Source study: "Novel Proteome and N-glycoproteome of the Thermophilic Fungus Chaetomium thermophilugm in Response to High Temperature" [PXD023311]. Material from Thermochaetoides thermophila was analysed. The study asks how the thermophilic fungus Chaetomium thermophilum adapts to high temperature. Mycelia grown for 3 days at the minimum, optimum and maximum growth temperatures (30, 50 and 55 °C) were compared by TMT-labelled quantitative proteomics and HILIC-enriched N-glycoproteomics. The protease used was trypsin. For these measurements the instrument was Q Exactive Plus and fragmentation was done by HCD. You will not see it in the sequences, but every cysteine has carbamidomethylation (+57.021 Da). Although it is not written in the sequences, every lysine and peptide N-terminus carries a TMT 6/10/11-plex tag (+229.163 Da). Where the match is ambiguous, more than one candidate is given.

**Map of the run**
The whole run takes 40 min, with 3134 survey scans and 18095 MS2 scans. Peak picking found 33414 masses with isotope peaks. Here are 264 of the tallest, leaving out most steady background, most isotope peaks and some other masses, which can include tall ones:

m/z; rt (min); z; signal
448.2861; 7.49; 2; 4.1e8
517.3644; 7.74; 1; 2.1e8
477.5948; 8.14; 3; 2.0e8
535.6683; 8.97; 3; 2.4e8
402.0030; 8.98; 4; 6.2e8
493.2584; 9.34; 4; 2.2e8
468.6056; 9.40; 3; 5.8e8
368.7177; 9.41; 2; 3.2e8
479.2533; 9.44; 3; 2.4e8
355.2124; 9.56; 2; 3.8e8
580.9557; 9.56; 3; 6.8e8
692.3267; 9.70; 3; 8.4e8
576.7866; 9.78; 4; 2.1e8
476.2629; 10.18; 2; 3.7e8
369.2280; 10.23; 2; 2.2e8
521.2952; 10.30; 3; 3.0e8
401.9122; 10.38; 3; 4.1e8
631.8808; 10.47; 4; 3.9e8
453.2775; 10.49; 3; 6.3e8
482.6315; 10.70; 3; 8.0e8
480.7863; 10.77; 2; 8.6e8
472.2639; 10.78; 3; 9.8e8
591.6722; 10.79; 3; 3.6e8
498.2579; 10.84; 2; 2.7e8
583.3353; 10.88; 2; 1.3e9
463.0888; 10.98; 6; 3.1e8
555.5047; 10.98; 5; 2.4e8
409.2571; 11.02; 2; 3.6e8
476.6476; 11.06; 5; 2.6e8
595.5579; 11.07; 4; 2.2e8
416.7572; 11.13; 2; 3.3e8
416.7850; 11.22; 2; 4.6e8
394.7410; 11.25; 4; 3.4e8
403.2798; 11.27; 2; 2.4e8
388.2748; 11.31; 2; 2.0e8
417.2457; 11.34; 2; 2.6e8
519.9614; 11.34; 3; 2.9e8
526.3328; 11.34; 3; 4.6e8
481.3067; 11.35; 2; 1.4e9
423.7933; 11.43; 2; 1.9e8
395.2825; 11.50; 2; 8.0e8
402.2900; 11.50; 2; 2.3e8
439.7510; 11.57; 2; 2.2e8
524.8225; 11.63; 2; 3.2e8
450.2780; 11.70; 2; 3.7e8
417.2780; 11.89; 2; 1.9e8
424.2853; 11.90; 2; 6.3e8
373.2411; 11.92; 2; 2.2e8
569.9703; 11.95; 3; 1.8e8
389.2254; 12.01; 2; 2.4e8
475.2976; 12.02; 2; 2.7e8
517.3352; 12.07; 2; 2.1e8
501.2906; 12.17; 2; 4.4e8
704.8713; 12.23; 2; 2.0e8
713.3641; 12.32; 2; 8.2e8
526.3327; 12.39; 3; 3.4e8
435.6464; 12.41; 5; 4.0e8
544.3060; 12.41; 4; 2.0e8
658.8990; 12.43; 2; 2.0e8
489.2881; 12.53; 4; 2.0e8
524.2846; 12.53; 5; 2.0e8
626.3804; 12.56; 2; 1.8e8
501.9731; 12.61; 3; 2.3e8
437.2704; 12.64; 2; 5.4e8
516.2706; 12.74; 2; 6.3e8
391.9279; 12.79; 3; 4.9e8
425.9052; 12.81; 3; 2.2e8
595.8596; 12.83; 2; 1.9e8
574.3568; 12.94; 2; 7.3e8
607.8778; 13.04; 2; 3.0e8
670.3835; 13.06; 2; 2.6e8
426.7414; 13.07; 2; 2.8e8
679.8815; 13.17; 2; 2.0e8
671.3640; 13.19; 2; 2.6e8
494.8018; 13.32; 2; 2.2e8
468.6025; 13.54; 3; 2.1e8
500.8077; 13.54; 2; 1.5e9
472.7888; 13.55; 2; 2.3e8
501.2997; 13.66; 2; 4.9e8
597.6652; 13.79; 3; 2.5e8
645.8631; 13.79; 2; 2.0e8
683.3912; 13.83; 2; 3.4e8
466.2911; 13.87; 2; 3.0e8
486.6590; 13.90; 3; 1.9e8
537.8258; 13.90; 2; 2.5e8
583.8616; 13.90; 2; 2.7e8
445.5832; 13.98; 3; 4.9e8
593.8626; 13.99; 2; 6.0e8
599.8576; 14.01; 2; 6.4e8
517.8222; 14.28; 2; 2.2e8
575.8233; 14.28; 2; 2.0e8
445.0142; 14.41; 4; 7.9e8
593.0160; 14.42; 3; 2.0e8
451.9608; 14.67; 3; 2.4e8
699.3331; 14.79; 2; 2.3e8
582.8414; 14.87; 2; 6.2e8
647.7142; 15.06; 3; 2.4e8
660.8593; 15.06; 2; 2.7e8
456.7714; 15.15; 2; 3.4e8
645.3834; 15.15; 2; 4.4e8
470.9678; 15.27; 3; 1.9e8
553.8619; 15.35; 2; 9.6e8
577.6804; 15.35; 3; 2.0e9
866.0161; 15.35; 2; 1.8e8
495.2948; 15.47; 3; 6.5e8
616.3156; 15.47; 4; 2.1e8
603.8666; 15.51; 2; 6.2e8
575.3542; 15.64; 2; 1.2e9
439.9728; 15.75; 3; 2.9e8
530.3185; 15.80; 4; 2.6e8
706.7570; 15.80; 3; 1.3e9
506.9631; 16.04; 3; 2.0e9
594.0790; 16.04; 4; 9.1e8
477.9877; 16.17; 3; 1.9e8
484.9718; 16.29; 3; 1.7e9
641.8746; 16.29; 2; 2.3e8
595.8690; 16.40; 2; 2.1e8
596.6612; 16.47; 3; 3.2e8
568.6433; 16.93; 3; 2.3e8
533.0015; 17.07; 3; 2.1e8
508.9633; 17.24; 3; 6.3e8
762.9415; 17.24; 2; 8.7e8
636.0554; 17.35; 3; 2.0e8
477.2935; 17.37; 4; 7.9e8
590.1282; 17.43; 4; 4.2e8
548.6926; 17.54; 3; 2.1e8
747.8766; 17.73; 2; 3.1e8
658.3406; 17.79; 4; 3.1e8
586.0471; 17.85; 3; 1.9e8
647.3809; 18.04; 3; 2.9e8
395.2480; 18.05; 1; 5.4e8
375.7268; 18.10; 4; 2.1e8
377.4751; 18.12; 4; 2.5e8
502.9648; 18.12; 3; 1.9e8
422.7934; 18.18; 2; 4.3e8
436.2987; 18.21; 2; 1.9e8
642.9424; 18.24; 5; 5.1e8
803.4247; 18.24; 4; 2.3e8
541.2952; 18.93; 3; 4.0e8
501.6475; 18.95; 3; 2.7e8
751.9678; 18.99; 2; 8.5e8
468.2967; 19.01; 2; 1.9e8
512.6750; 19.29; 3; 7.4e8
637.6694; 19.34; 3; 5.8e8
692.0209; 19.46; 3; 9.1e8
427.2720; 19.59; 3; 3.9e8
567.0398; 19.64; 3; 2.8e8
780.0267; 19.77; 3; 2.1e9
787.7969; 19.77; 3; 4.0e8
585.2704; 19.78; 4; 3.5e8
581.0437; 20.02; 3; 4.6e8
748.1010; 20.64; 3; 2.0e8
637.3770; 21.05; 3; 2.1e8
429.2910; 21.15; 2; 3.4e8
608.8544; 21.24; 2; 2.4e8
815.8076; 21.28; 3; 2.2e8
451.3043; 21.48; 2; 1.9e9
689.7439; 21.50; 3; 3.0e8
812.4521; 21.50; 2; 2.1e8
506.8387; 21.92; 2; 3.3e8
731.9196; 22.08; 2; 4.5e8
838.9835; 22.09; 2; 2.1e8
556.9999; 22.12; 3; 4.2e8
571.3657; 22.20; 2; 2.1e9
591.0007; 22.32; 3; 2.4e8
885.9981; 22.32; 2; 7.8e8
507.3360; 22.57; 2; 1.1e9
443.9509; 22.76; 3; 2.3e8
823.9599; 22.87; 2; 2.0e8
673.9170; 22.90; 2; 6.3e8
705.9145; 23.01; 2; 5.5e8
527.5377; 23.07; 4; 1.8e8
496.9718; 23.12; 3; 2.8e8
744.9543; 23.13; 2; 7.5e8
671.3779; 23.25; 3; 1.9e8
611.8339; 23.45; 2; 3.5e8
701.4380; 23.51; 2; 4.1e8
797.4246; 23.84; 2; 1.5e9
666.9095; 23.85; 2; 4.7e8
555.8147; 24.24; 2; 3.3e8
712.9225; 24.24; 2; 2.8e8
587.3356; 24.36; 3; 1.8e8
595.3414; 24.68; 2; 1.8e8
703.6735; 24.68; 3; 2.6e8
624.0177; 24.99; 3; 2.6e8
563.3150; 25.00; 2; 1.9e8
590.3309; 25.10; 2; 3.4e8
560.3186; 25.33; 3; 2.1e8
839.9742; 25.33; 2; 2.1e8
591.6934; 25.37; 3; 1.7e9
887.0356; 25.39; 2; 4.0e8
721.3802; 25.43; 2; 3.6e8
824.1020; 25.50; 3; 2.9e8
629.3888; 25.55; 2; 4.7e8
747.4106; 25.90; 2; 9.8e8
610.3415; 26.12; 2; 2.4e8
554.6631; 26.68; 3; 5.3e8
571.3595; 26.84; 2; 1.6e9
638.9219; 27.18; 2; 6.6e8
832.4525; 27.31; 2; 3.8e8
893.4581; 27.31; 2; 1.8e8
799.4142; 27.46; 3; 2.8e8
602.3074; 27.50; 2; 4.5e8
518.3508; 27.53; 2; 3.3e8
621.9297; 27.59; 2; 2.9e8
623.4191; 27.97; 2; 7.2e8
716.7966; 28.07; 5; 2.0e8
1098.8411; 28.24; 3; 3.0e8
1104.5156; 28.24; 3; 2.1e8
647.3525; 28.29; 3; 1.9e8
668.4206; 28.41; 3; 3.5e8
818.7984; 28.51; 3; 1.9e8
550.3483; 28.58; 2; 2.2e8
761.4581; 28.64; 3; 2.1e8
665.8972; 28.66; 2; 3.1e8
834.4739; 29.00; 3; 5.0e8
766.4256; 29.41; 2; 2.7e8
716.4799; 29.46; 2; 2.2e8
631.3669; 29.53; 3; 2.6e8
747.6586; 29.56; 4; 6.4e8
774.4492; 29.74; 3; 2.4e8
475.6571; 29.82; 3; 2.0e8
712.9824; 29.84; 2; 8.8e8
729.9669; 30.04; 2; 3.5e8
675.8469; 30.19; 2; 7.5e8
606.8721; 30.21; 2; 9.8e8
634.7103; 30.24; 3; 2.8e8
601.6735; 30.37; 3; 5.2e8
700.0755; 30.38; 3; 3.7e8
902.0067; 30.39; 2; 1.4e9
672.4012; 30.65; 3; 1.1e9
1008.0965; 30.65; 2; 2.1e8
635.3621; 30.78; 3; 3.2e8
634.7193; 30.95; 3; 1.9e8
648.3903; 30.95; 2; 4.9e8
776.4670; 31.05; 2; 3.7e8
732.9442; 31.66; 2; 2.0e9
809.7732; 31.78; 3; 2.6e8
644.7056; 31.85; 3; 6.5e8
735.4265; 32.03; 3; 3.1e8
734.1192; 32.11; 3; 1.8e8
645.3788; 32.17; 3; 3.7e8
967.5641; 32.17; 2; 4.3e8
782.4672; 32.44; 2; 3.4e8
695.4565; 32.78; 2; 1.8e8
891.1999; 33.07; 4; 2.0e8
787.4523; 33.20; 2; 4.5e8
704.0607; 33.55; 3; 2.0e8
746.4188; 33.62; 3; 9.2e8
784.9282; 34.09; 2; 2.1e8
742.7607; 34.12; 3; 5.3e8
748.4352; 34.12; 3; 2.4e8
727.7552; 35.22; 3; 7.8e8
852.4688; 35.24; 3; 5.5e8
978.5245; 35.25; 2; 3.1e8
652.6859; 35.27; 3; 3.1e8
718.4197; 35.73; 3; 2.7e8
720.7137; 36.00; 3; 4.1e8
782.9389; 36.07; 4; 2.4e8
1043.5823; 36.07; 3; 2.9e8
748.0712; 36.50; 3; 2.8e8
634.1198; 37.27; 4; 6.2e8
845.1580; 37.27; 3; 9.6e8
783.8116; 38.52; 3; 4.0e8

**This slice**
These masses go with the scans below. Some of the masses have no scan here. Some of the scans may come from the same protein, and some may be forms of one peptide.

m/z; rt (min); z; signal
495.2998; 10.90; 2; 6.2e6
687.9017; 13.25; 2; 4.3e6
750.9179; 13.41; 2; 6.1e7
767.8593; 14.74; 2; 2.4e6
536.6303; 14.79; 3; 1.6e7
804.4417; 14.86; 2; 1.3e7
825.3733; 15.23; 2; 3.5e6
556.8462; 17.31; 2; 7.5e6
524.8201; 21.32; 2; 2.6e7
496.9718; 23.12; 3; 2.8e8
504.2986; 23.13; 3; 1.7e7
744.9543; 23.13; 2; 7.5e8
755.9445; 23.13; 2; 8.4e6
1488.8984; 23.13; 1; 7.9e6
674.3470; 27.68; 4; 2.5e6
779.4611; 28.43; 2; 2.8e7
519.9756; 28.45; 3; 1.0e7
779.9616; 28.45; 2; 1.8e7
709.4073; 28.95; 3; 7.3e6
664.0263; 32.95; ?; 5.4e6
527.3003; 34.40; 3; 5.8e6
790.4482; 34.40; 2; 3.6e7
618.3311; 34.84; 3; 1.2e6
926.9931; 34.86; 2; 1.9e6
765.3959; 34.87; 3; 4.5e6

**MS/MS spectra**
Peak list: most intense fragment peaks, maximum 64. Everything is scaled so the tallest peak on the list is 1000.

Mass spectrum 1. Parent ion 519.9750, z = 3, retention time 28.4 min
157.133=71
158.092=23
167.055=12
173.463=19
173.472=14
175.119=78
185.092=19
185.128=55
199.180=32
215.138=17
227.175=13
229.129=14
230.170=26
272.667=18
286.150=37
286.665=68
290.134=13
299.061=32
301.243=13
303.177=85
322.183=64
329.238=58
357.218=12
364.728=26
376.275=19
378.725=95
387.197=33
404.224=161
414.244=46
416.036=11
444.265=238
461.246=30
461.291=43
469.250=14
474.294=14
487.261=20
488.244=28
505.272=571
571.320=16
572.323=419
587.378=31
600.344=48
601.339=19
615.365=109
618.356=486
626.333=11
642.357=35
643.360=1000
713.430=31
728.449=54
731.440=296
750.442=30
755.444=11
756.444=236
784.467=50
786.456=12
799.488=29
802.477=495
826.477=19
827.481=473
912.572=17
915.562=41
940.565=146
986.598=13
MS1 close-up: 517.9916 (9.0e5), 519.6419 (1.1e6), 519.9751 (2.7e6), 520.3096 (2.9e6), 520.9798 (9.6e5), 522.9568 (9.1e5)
Hits:
- VN(deam)QAIALLTTGAR	0.99
What each peak is:
int. AI-CO	157.133
y1-NH3	158.092
y1	175.119
int. AI	185.128
int. LL-CO	199.180
int. LT	215.138
int. LL	227.175
y2-NH3	229.129
cleaved tag	230.170
y3-NH3	286.150
a1	301.243
y3	303.177
b1	329.238
y7-H2O++	357.218
y4-NH3	387.197
y4	404.224
b2	444.265
y5-H2O	487.261
y5-NH3	488.244
y5	505.272
b3	572.323
y6-H2O	600.344
a4	615.365
y6	618.356
b4-NH3	626.333
b4	643.360
y7-H2O	713.430
a5	728.449
y7	731.440
b5	756.444
y8-H2O	784.467
a6	799.488
y8	802.477
b6	827.481
a7	912.572
y9	915.562
b7	940.565
y10	986.598

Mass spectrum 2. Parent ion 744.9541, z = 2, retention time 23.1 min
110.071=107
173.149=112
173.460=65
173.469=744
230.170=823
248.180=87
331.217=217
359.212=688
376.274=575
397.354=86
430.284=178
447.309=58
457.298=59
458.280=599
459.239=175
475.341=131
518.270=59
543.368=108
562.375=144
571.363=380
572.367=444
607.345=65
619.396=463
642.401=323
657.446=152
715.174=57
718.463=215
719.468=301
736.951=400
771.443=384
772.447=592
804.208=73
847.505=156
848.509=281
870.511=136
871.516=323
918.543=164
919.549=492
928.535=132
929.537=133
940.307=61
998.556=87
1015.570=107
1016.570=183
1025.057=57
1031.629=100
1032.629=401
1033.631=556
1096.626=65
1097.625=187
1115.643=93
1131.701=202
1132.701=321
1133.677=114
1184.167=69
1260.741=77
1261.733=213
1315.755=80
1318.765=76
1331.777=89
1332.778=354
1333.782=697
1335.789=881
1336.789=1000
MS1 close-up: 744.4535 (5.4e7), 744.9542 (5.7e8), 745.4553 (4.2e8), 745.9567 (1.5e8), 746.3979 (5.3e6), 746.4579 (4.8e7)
Hits:
- EVLAEVGSVK	0.99
What each peak is:
cleaved tag	230.170
a1	331.217
b1	359.212
y1	376.274
a2	430.284
b2	458.280
y2	475.341
a3	543.368
y3	562.375
b3	571.363
y4	619.396
b4	642.401
y5	718.463
b5	771.443
y6	847.505
b6	870.511
y7	918.543
y8	1031.629

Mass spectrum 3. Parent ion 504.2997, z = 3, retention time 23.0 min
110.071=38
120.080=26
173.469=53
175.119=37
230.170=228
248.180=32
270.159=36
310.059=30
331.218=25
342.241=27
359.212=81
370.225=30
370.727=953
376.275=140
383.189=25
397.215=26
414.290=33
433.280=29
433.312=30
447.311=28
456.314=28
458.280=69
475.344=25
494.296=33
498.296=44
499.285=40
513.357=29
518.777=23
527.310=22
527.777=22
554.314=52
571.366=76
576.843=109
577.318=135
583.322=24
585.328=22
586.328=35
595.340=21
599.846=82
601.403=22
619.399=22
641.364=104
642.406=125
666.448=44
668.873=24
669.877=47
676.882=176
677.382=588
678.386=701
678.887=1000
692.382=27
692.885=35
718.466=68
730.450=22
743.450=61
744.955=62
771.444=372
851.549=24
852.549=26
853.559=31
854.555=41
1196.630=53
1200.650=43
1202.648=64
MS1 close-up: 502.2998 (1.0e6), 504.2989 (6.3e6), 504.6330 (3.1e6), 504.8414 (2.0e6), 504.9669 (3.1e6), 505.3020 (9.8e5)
Hits:
- EVLAEVGSVK and a sodium ion in place of a proton (+21.982 Da), position not fixed by the fragments	0.40
- other	0.60
What each peak is:
cleaved tag	230.170
a1	331.218
b1	359.212
y1	376.275
b2	458.280
y2	475.344
precursor-H2O+++	498.296
y8++	527.310
b3	571.366
y9++	576.843
y4	619.399
b4	642.406
y5	718.466

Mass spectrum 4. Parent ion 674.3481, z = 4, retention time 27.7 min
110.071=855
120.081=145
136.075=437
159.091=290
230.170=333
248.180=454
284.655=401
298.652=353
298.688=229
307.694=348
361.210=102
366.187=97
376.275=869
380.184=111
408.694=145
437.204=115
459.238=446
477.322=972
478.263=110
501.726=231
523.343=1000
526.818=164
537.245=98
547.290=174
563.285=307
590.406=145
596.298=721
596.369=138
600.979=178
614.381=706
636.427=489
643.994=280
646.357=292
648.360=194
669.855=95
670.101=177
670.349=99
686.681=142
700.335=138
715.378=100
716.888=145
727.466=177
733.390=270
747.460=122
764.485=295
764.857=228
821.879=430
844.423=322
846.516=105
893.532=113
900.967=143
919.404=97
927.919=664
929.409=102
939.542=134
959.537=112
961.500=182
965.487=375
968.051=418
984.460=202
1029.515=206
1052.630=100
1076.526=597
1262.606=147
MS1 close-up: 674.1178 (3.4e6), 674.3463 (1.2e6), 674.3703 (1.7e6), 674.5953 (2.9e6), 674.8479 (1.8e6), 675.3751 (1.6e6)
Hits:
- MWVSIDDWHENPDIIHTK	0.99
What each peak is:
immonium H	110.071
immonium W	159.091
cleaved tag	230.170
y3-H2O++	298.688
y3++	307.694
b1	361.210
y1	376.275
y2	477.322
y10+++	478.263
y7++	526.818
b2	547.290
y3-H2O	596.369
y3	614.381
b3	646.357
y9++	648.360
b9++	700.335
b4-H2O	715.378
y10++	716.888
y4	727.466
b4	733.390
b10++	764.857
b11++	821.879
b13-NH3++	919.404
b13++	927.919
b6	961.500
b14++	984.460
y7	1052.630
b7	1076.526
b8	1262.606

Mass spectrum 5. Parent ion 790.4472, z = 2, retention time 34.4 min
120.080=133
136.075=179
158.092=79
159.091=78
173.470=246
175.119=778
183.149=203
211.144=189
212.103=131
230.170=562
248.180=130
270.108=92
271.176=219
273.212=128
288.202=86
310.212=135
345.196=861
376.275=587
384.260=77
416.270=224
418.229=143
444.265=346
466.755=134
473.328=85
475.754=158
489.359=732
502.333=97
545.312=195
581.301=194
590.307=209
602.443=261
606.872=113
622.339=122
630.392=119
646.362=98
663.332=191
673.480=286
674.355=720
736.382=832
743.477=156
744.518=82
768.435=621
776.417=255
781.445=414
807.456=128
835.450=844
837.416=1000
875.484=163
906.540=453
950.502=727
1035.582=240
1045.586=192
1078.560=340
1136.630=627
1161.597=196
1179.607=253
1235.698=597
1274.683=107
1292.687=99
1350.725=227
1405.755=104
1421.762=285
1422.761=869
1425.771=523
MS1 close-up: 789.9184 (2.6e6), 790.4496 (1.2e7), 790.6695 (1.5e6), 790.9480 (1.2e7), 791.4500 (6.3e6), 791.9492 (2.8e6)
Hits:
- DVTEYLQTLLR	0.99
What each peak is:
immonium Y	136.075
y1-NH3	158.092
y1	175.119
cleaved tag	230.170
y2-NH3	271.176
y2	288.202
b1	345.196
y3-NH3	384.260
a2	416.270
b2	444.265
y4	502.333
b3	545.312
y5	630.392
a4	646.362
b4	674.355
y6	743.477
precursor-H2O++	781.445
b5	837.416
y7	906.540
b6	950.502
y8	1035.582
b7	1078.560
y9	1136.630
b8-H2O	1161.597
b8	1179.607
y10	1235.698
b9-H2O	1274.683
b9	1292.687

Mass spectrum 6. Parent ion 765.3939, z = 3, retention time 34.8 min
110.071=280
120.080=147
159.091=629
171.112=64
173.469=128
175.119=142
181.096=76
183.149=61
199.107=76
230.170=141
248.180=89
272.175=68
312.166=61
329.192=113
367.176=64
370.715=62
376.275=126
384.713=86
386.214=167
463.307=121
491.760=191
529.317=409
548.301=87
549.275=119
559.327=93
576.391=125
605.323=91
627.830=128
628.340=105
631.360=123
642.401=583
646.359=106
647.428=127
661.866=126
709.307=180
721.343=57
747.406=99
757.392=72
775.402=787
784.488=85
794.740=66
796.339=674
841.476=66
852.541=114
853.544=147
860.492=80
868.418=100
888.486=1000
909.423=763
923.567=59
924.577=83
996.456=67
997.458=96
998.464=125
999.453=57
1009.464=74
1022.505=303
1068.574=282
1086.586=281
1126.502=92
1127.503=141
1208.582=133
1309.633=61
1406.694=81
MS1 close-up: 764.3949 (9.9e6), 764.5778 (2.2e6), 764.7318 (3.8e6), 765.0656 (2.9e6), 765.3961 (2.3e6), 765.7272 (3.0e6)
Hits:
- DLTSELPTWILSCYGPGR	0.99
What each peak is:
immonium W	159.091
int. PT-CO	171.112
y1	175.119
int. PT-H2O	181.096
int. PT	199.107
cleaved tag	230.170
y3-NH3	312.166
y3	329.192
y4	386.214
y5	549.275
b3	559.327
b4	646.359
y6	709.307
a5	747.406
b5-H2O	757.392
b5	775.402
y7	796.339
a6	860.492
y15++	868.418
b6	888.486
y8	909.423
y9	1022.505
b8-H2O	1068.574
b8	1086.586
y10	1208.582
y11	1309.633
y12	1406.694
Likely co-fragmented peptide: IADIPLANQEEFDMWLR (3+, m/z 764.06): b3 529.317, y4 605.323, b4 642.401, b6 852.541, y7 996.456

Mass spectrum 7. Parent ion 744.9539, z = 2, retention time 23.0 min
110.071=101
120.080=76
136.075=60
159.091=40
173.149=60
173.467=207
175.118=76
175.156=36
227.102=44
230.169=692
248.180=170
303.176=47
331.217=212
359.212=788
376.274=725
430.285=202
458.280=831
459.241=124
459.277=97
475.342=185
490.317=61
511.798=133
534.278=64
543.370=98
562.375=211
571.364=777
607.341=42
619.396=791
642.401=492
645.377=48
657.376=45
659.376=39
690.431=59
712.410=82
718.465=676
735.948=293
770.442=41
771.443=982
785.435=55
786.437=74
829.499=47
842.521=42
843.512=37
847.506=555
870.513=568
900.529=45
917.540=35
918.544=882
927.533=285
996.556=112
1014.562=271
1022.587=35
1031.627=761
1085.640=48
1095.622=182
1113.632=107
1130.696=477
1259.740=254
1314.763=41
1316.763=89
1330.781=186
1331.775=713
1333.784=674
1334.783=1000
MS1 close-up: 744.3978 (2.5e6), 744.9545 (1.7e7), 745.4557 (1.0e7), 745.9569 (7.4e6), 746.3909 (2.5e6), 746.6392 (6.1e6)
Same precursor as scan 2 and at about the same time. Recurring here: scan 2's y1, y2, y3, y4, y5, y6, y7 and y8.
Hits:
- EVLAEVGSVK	0.99
What each peak is:
cleaved tag	230.169
a1	331.217
b1	359.212
y1	376.274
a2	430.285
b2	458.280
y2	475.342
a3	543.370
y3	562.375
b3	571.364
y4	619.396
b4	642.401
y5	718.465
precursor-H2O++	735.948
b5	771.443
y6-H2O	829.499
a6	842.521
y6	847.506
b6	870.513
y7-H2O	900.529
y7	918.544
b7	927.533
b8-H2O	996.556
b8	1014.562
y8	1031.627
a9	1085.640
b9-H2O	1095.622
b9	1113.632
y9	1130.696

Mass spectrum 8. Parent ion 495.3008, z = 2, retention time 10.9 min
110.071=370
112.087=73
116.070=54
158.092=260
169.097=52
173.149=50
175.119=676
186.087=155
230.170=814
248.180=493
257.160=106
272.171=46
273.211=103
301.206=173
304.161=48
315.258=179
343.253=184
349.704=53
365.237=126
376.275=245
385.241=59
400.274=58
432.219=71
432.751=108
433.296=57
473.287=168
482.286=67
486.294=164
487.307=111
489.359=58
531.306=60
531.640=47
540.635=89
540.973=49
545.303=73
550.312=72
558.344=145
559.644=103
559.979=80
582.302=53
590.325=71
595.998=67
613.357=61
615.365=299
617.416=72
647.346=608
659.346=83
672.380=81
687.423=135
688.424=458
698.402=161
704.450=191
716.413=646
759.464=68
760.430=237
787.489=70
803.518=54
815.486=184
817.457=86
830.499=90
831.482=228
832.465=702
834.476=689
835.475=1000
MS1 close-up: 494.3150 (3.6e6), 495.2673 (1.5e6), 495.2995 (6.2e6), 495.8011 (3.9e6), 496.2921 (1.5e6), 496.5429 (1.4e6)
Hits:
- IGSAGTVR	0.99
What each peak is:
immonium R-NH3	112.087
y1-NH3	158.092
y1	175.119
cleaved tag	230.170
y2-NH3	257.160
a1	315.258
b1	343.253
b2	400.274
precursor-H2O++	486.294
b3	487.307
b4	558.344
y6	590.325
b5	615.365
y7	647.346
b6-H2O	698.402
b6	716.413
a7	787.489
b7	815.486

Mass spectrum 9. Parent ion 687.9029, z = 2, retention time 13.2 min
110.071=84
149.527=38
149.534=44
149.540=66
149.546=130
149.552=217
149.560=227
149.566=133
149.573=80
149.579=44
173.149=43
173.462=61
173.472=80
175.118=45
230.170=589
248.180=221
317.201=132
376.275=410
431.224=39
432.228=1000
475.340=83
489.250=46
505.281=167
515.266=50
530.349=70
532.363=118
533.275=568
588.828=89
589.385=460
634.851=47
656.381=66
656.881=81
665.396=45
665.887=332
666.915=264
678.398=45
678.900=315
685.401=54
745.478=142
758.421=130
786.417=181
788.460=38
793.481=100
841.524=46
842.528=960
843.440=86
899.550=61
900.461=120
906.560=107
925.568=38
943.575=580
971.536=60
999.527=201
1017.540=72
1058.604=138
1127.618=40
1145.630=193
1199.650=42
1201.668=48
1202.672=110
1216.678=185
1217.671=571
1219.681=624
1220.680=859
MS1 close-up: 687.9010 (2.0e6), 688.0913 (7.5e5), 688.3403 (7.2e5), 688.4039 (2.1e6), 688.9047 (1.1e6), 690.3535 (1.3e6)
Hits:
- SDTPGVGGVK	0.99
What each peak is:
cleaved tag	230.170
b1	317.201
y1	376.275
b2	432.228
y2	475.340
a3	505.281
b3-H2O	515.266
y3	532.363
b3	533.275
y4	589.385
precursor-H2O++	678.900
y6	745.478
a6	758.421
b6	786.417
y7	842.528
b7	843.440
b8	900.461
y8-H2O	925.568
y8	943.575
a9	971.536
b9	999.527
y9	1058.604

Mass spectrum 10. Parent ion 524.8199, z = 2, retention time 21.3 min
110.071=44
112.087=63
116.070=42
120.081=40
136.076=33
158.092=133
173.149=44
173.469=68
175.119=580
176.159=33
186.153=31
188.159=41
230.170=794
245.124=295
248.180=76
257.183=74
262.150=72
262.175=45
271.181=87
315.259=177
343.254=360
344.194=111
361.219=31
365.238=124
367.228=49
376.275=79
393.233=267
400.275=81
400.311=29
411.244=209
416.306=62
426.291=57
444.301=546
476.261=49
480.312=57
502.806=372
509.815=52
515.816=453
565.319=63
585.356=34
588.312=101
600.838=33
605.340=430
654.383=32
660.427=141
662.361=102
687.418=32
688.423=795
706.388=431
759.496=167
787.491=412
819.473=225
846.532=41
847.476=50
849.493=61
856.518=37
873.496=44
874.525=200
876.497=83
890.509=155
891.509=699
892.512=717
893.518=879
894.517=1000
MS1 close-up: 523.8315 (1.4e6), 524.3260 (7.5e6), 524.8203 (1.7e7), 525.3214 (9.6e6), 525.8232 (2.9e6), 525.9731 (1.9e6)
Hits:
- LTPFVSR	0.98
What each peak is:
immonium R-NH3	112.087
immonium F	120.081
y1-NH3	158.092
y1	175.119
cleaved tag	230.170
y2-NH3	245.124
y2	262.150
a1	315.259
b1	343.254
y3-NH3	344.194
y3	361.219
a2	416.306
b2-H2O	426.291
b2	444.301
precursor-H2O++	515.816
y5-NH3	588.312
y5	605.340
a4	660.427
b4	688.423
y6	706.388
a5	759.496
b5	787.491
a6	846.532
b6-H2O	856.518
b6	874.525

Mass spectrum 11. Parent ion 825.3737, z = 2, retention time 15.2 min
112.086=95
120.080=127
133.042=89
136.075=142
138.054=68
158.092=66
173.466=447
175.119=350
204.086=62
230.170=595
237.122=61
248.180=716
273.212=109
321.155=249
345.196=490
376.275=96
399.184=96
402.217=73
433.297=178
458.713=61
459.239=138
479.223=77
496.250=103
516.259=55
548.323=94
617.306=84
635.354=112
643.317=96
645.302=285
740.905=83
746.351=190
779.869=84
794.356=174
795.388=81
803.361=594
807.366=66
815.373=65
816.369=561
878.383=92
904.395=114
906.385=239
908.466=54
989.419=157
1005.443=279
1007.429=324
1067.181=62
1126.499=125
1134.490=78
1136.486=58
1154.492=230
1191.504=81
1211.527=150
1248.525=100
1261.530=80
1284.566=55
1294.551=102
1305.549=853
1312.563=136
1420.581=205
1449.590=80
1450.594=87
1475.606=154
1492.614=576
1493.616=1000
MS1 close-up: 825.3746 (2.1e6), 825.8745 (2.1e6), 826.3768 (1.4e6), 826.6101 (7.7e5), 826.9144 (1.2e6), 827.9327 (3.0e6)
Hits:
- N(deam)GGGETCTFGTYR	0.99
What each peak is:
immonium R-NH3	112.086
immonium F	120.080
immonium C(cam)	133.042
immonium Y	136.075
y1-NH3	158.092
y1	175.119
cleaved tag	230.170
y2-NH3	321.155
b1	345.196
b2	402.217
b3	459.239
y4-NH3	479.223
y4	496.250
b4	516.259
a5	617.306
y5	643.317
b5	645.302
b6	746.351
precursor-H2O++	816.369
a7	878.383
y7	904.395
b7	906.385
b8-H2O	989.419
y8	1005.443
b8	1007.429
a9	1126.499
y9	1134.490
b9-H2O	1136.486
b9	1154.492
y10	1191.504
b10	1211.527
y11	1248.525
a11	1284.566
b11-H2O	1294.551
y12	1305.549
b11	1312.563

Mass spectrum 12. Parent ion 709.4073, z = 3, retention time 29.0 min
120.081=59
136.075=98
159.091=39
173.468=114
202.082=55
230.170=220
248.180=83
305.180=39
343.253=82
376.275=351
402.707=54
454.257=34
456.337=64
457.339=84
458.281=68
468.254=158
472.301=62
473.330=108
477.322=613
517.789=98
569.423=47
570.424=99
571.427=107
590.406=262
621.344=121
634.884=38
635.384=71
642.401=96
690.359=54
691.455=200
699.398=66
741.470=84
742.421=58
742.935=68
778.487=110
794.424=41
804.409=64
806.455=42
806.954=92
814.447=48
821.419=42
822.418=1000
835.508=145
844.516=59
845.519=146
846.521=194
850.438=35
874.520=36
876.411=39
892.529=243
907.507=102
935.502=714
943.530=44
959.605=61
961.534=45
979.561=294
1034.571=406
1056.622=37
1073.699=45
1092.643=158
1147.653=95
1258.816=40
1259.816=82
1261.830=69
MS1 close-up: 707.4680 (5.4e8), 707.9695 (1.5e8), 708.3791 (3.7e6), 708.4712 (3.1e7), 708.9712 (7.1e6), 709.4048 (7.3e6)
Hits:
- DLYSNIVLSGGSTLTK	0.98
What each peak is:
immonium Y	136.075
int. SN	202.082
cleaved tag	230.170
y1	376.275
b2	458.281
y2	477.322
y3	590.406
b3	621.344
b4-H2O	690.359
y4	691.455
y5	778.487
a5	794.424
b5-H2O	804.409
b5	822.418
y6	835.508
y7-H2O	874.520
y7	892.529
a6	907.507
b6	935.502
y8	979.561
b7	1034.571
y9	1092.643
b8	1147.653

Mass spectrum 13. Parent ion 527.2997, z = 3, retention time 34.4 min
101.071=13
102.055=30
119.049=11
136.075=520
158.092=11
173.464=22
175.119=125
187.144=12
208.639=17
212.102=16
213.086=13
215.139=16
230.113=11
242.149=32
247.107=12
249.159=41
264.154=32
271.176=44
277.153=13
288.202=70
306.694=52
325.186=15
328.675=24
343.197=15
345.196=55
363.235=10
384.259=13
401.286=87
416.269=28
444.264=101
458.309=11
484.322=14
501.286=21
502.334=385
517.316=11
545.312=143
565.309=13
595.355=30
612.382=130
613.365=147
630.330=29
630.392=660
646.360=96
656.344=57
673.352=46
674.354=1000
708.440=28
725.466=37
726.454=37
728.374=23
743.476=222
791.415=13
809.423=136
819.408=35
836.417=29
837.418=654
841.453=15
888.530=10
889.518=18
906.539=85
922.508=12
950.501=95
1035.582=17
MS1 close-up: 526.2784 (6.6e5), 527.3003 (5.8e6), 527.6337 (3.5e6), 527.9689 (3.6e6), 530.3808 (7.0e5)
The same neutral mass as scan 5, in a different charge state and at about the same time. Shared peaks include that scan's b6, y1, y2, y4, y5, y6, y7 and y8.
Hits:
- DVTEYLQTLLR	0.99
What each peak is:
immonium Q	101.071
immonium E	102.055
immonium Y	136.075
y1-NH3	158.092
y1	175.119
int. TL-CO	187.144
int. QT-H2O	212.102
int. TL	215.139
int. QT	230.113
int. LQ	242.149
int. YL-CO	249.159
y2-NH3	271.176
int. YL	277.153
y2	288.202
y5-H2O++	306.694
int. LQT-H2O	325.186
int. LQT	343.197
b1	345.196
y6-H2O++	363.235
y3-NH3	384.259
y3	401.286
a2	416.269
b2	444.264
y4-H2O	484.322
y4	502.334
a3	517.316
b3	545.312
y5-H2O	612.382
y5-NH3	613.365
y5	630.392
a4	646.360
b4-H2O	656.344
b4	674.354
y6-H2O	725.466
y6-NH3	726.454
y6	743.476
a5	809.423
b5-H2O	819.408
b5	837.418
y7-H2O	888.530
y7-NH3	889.518
y7	906.539
a6	922.508
b6	950.501
y8	1035.582

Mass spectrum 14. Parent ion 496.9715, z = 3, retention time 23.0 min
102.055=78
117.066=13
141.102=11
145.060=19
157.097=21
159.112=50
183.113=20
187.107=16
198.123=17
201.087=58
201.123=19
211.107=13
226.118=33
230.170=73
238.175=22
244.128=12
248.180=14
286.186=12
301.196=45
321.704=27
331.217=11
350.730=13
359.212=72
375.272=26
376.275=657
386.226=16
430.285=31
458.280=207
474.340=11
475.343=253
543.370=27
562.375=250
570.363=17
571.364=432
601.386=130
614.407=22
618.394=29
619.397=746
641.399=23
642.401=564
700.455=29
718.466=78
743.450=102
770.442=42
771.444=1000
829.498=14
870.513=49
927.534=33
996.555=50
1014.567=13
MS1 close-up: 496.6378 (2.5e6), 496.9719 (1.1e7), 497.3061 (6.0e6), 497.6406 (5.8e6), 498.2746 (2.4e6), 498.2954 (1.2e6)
The same neutral mass as scan 7, at another charge and at about the same time. The peaks in common include that scan's b6, b7, b8, y1, y2, y3, y4 and y5.
Hits:
- EVLAEVGSVK	0.99
What each peak is:
immonium E	102.055
int. GS-CO	117.066
int. GS	145.060
int. VG	157.097
int. SV-CO	159.112
int. SV	187.107
int. AE	201.087
int. VGS-H2O	226.118
cleaved tag	230.170
y2++	238.175
int. VGS	244.128
y4-H2O++	301.196
a1	331.217
y5-H2O++	350.730
b1	359.212
y1	376.275
a2	430.285
b2	458.280
y2	475.343
a3	543.370
y3	562.375
b3	571.364
y4-H2O	601.386
a4	614.407
y4	619.397
b4	642.401
y5-H2O	700.455
y5	718.466
a5	743.450
b5	771.444
y6-H2O	829.498
b6	870.513
b7	927.534
b8-H2O	996.555
b8	1014.567

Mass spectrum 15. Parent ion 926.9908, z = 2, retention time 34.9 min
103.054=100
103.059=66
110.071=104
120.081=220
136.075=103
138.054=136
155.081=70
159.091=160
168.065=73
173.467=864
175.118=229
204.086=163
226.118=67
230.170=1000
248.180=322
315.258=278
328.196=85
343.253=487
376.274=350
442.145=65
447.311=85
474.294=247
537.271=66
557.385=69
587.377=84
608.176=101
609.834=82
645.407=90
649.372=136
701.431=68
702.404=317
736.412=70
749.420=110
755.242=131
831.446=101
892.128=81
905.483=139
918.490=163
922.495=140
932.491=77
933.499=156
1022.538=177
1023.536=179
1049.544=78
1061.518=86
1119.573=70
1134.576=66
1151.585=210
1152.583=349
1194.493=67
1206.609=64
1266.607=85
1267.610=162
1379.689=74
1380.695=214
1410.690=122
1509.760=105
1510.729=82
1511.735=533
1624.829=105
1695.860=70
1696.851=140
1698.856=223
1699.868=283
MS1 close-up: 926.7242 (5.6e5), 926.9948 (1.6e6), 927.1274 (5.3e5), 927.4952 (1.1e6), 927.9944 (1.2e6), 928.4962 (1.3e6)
Hits:
- IMLDETWSFGVLGR	0.99
What each peak is:
immonium F	120.081
immonium W	159.091
y1	175.118
cleaved tag	230.170
a1	315.258
y3-NH3	328.196
b1	343.253
b2	474.294
b3	587.377
b4	702.404
b5	831.446
b6	932.491
y9	1022.538
y9 13C	1023.536
y10	1151.585
y11	1266.607
y12	1379.689
y13	1510.729

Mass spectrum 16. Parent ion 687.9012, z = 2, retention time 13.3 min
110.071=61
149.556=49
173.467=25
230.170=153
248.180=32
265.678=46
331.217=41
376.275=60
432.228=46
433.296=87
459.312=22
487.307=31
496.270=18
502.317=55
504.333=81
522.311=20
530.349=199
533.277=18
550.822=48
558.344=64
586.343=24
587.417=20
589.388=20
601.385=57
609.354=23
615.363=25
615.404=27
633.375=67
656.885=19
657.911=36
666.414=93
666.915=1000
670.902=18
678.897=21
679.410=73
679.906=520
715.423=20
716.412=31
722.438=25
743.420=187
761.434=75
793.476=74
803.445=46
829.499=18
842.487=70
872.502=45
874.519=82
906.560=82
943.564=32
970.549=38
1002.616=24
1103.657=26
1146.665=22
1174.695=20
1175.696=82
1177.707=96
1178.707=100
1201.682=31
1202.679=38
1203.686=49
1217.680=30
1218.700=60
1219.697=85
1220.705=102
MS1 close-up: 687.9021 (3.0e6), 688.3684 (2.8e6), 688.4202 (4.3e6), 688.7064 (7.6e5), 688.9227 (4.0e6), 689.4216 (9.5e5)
The same precursor as scan 9 and at about the same time. The peaks in common include scan 9's b2, b3, y1, y4 and y8.
Hits:
- SDTPGVGGVK	0.90
What each peak is:
cleaved tag	230.170
y1	376.275
b2	432.228
b3	533.277
y4	589.388
precursor-H2O++	678.897
y8	943.564

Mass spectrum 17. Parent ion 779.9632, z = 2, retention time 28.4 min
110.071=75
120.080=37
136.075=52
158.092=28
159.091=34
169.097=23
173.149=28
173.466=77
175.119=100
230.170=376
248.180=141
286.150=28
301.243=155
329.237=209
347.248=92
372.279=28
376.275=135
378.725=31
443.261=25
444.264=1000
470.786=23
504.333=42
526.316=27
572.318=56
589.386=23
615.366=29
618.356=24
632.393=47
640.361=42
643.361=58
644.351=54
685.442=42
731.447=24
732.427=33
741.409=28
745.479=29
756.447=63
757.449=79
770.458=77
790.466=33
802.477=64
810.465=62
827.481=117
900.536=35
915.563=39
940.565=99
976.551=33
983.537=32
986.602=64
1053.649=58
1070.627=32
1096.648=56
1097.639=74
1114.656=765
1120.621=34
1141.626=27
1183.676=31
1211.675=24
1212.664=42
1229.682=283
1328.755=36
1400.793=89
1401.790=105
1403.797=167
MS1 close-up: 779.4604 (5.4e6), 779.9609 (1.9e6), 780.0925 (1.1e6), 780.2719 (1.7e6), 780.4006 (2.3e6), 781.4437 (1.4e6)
Hits:
- VN(deam)QAIALLTTGAR as its M+1 isotope	0.90
What each peak is:
y1-NH3	158.092
y1	175.119
cleaved tag	230.170
y3-NH3	286.150
a1	301.243
b1	329.237
b2	444.264
b3	572.318
a4	615.366
y6	618.356
b4	643.361
y7	731.447
b5	756.447
b5 13C	757.449
precursor-H2O++	770.458
y8	802.477
b6	827.481
y9	915.563
b7	940.565
y10	986.602
b8	1053.649
y11-H2O	1096.648
y11-NH3	1097.639
y11	1114.656
y12-H2O	1211.675
y12-NH3	1212.664
y12	1229.682

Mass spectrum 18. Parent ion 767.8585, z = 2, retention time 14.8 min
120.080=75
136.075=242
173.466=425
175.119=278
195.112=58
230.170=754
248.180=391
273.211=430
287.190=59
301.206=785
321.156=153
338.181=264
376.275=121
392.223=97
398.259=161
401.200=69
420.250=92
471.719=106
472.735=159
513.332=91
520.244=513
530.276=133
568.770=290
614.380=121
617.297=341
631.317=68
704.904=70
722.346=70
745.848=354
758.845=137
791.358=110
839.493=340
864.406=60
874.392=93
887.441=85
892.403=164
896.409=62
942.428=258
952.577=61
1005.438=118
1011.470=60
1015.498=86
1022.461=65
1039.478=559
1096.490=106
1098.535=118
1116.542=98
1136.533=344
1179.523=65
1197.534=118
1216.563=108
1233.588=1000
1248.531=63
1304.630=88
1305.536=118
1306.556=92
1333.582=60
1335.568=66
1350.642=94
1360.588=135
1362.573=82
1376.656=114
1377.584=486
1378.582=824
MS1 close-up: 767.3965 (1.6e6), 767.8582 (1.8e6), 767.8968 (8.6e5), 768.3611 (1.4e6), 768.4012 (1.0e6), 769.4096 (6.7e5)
Against scan 11, this peptide measures about 115.03 Da lighter. The peaks in common include that scan's y1, y8 and y11. Moved by the same mass: scan 11's b2 to 287.190 (b1 here), b5 to 530.276 (b4 here), b6 to 631.317 (b5 here), b7 to 791.358 (b6 here), b8 to 892.403 (b7 here).
Hits:
- GGGETCTFGTYR	0.99
What each peak is:
immonium F	120.080
immonium Y	136.075
y1	175.119
cleaved tag	230.170
b1	287.190
y2-NH3	321.156
y2	338.181
b4	530.276
b5	631.317
precursor-H2O++	758.845
b6	791.358
a7	864.406
b7-H2O	874.392
b7	892.403
y8	1005.438
a8	1011.470
b8	1039.478
b9	1096.490
b10-H2O	1179.523
b10	1197.534
y11	1248.531
b11	1360.588

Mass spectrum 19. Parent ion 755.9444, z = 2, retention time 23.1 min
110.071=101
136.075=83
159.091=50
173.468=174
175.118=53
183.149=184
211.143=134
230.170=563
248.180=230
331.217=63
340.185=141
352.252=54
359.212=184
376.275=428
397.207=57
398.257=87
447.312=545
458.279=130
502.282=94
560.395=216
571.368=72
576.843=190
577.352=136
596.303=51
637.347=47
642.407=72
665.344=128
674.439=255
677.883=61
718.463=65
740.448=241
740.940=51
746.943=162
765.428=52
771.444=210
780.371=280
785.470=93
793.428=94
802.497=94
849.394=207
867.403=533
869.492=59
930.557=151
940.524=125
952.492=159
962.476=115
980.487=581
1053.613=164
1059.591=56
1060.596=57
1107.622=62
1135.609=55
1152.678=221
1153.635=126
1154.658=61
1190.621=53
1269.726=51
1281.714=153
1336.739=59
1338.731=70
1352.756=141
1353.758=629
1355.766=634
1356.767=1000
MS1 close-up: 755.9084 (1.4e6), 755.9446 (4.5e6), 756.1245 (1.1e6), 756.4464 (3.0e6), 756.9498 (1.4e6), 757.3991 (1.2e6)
Compared with scan 2, this peptide measures about 21.98 Da heavier. Recurring here: scan 2's b1, b2, b3, b4, y1 and y5. Moved by the same mass: that scan's b5 to 793.428, y6 to 869.492, y7 to 940.524, y8 to 1053.613.
Hits:
- EVLAEVGSVK with a sodium ion in place of a proton (+21.982 Da) (unlocalised)	0.90
What each peak is:
cleaved tag	230.170
a1	331.217
b1	359.212
y1	376.275
b2	458.279
b3	571.368
y9++	576.843
b4	642.407
y5	718.463
precursor-H2O++	746.943
a5	765.428
b5	793.428
y6	869.492
y7	940.524
y8	1053.613
a9	1107.622
b9	1135.609
y9	1152.678

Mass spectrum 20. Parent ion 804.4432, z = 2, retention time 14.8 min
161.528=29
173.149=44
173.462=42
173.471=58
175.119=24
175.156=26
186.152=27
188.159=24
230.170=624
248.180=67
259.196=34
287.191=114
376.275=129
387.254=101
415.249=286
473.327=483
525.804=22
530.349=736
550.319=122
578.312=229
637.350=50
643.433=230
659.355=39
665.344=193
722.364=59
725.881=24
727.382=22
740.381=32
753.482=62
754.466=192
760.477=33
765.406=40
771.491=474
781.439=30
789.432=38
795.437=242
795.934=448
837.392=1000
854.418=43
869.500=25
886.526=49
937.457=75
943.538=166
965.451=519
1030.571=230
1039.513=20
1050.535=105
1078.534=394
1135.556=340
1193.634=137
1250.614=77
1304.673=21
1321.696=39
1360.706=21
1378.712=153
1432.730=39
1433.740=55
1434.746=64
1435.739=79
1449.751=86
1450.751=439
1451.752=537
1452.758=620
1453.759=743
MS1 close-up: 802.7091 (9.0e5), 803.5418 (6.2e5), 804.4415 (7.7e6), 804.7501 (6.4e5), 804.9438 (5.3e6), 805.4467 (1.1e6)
Hits:
- GQYSGDQLGPK	0.99
What each peak is:
cleaved tag	230.170
a1	259.196
b1	287.191
y1	376.275
a2	387.254
b2	415.249
y2	473.327
y3	530.349
a3	550.319
b3	578.312
a4	637.350
y4	643.433
b4	665.344
b5	722.364
y5-NH3	754.466
y5	771.491
precursor-H2O++	795.437
precursor-NH3++	795.934
b6	837.392
y6	886.526
a7	937.457
y7	943.538
b7	965.451
y8	1030.571
a8	1050.535
b8	1078.534
b9	1135.556
y9	1193.634
y10-NH3	1304.673
y10	1321.696

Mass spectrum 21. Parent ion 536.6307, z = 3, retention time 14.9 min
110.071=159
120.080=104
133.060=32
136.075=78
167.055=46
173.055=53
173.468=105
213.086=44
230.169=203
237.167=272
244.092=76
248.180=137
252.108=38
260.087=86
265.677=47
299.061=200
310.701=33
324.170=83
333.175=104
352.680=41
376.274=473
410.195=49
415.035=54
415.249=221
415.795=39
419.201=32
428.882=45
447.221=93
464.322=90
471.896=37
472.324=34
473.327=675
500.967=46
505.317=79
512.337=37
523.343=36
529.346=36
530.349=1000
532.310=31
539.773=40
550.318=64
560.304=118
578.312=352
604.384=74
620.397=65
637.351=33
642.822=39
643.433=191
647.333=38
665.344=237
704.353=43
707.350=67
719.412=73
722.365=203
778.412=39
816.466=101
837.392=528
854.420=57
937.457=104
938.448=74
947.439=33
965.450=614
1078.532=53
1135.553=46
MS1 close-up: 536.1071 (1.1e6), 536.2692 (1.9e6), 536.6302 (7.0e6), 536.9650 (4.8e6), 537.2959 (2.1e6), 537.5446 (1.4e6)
The same neutral mass as scan 20, in a different charge state and at about the same time. Shared peaks include that scan's b6, b7, b8, b9, y1, y2, y3 and y4.
Hits:
- GQYSGDQLGPK	0.99
What each peak is:
immonium Y	136.075
int. GD	173.055
cleaved tag	230.169
y2++	237.167
int. DQ	244.092
int. SGD	260.087
y3++	265.677
y1	376.274
b2	415.249
y2	473.327
y3-H2O	512.337
y3	530.349
a3	550.318
b3-H2O	560.304
b3	578.312
a4	637.351
y4	643.433
b4-H2O	647.333
b4	665.344
b5-H2O	704.353
b5	722.365
b6	837.392
a7	937.457
b7-H2O	947.439
b7	965.450
b8	1078.532
b9	1135.553

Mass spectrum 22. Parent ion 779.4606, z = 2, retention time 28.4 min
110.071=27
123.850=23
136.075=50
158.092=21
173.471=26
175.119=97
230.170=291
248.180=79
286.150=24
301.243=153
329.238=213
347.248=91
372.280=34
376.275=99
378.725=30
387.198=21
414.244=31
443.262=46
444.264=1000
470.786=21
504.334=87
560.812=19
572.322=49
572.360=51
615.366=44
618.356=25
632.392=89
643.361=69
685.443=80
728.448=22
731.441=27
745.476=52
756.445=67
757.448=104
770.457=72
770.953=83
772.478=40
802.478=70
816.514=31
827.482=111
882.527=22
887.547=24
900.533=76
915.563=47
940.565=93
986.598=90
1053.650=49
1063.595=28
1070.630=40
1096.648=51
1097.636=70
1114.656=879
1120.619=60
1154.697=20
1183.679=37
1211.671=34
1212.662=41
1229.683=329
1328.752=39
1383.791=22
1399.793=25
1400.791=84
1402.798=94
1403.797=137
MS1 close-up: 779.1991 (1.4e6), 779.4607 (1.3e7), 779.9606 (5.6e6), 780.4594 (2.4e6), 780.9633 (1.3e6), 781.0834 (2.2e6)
Same neutral mass as scan 1, at another charge and at about the same time. Shared peaks include scan 1's b6, b7, y1, y6, y7, y8, y9 and y10.
Hits:
- VN(deam)QAIALLTTGAR	0.99
What each peak is:
y1-NH3	158.092
y1	175.119
cleaved tag	230.170
y3-NH3	286.150
a1	301.243
b1	329.238
y4-NH3	387.198
b2	444.264
b3	572.322
a4	615.366
y6	618.356
b4	643.361
a5	728.448
y7	731.441
b5	756.445
precursor-H2O++	770.457
precursor-NH3++	770.953
y8	802.478
b6	827.482
y9	915.563
b7	940.565
y10	986.598
b8	1053.650
y11-H2O	1096.648
y11-NH3	1097.636
y11	1114.656
b9	1154.697
y12-H2O	1211.671
y12-NH3	1212.662
y12	1229.683
b12	1383.791

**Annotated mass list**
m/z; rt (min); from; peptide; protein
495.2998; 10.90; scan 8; IGSAGTVR; 40S ribosomal protein s5-like protein (G0S1Z0)
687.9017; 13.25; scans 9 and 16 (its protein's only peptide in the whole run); SDTPGVGGVK; HCNGP-like protein (G0RZP7) (rests on one peptide)
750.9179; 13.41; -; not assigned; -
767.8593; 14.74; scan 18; GGGETCTFGTYR; C3H1-type domain-containing protein (G0S2U2)
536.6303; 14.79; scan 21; GQYSGDQLGPK; Putative ribosomal protein (G0S8Y3)
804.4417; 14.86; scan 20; GQYSGDQLGPK; Putative ribosomal protein (G0S8Y3)
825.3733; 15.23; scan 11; N(deam)GGGETCTFGTYR; C3H1-type domain-containing protein (G0S2U2)
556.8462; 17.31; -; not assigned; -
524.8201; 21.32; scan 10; LTPFVSR; Putative ribosomal protein (G0S8Y3)
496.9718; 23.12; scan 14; EVLAEVGSVK; 40S ribosomal protein s5-like protein (G0S1Z0)
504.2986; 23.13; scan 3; EVLAEVGSVK plus a sodium ion in place of a proton (+21.982 Da), site not determined (only a guess); 40S ribosomal protein s5-like protein (G0S1Z0), if the peptide is right
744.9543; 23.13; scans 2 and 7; EVLAEVGSVK; 40S ribosomal protein s5-like protein (G0S1Z0)
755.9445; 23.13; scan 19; EVLAEVGSVK with a sodium ion in place of a proton (+21.982 Da) (unlocalised); 40S ribosomal protein s5-like protein (G0S1Z0)
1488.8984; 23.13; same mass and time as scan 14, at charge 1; EVLAEVGSVK; 40S ribosomal protein s5-like protein (G0S1Z0)
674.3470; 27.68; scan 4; MWVSIDDWHENPDIIHTK; Centractin (G0SE70)
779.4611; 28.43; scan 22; VN(deam)QAIALLTTGAR; 40S ribosomal protein s5-like protein (G0S1Z0)
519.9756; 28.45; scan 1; VN(deam)QAIALLTTGAR; 40S ribosomal protein s5-like protein (G0S1Z0)
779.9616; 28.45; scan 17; VN(deam)QAIALLTTGAR as its M+1 isotope; 40S ribosomal protein s5-like protein (G0S1Z0)
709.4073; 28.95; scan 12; DLYSNIVLSGGSTLTK; Centractin (G0SE70)
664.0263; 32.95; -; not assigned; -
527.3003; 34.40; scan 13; DVTEYLQTLLR; Centractin (G0SE70)
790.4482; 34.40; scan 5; DVTEYLQTLLR; Centractin (G0SE70)
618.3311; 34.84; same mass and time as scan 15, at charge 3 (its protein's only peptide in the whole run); IMLDETWSFGVLGR; serine C-palmitoyltransferase (G0S2L1) (rests on one peptide)
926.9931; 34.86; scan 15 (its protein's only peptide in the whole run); IMLDETWSFGVLGR; serine C-palmitoyltransferase (G0S2L1) (rests on one peptide)
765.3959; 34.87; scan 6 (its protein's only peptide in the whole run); DLTSELPTWILSCYGPGR; AMO1 (rests on one peptide)

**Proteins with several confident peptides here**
- Scans 1, 2, 7, 8, 14, 17, 19 and 22: 3 peptides of 40S ribosomal protein s5-like protein (CTHT_0015350, G0S1Z0, Chaetomium thermophilum). These scans cover residues 19-28, 136-143 and 155-167 of its 212 residues. Scan 3 may belong here too.
- Scans 4, 5, 12 and 13: 3 peptides of Centractin (CTHT_0062690, G0SE70, Chaetomium thermophilum). These scans cover residues 187-197, 285-300 and 348-365 of its 367 residues.
- Scans 10, 20 and 21: 2 peptides of Putative ribosomal protein (CTHT_0043860, G0S8Y3, Chaetomium thermophilum). These scans cover residues 64-70 and 77-87 of its 103 residues.
- Scans 11 and 18: 2 peptides of C3H1-type domain-containing protein (CTHT_0018490, G0S2U2, Chaetomium thermophilum). These scans cover residues 31-43 of its 162 residues.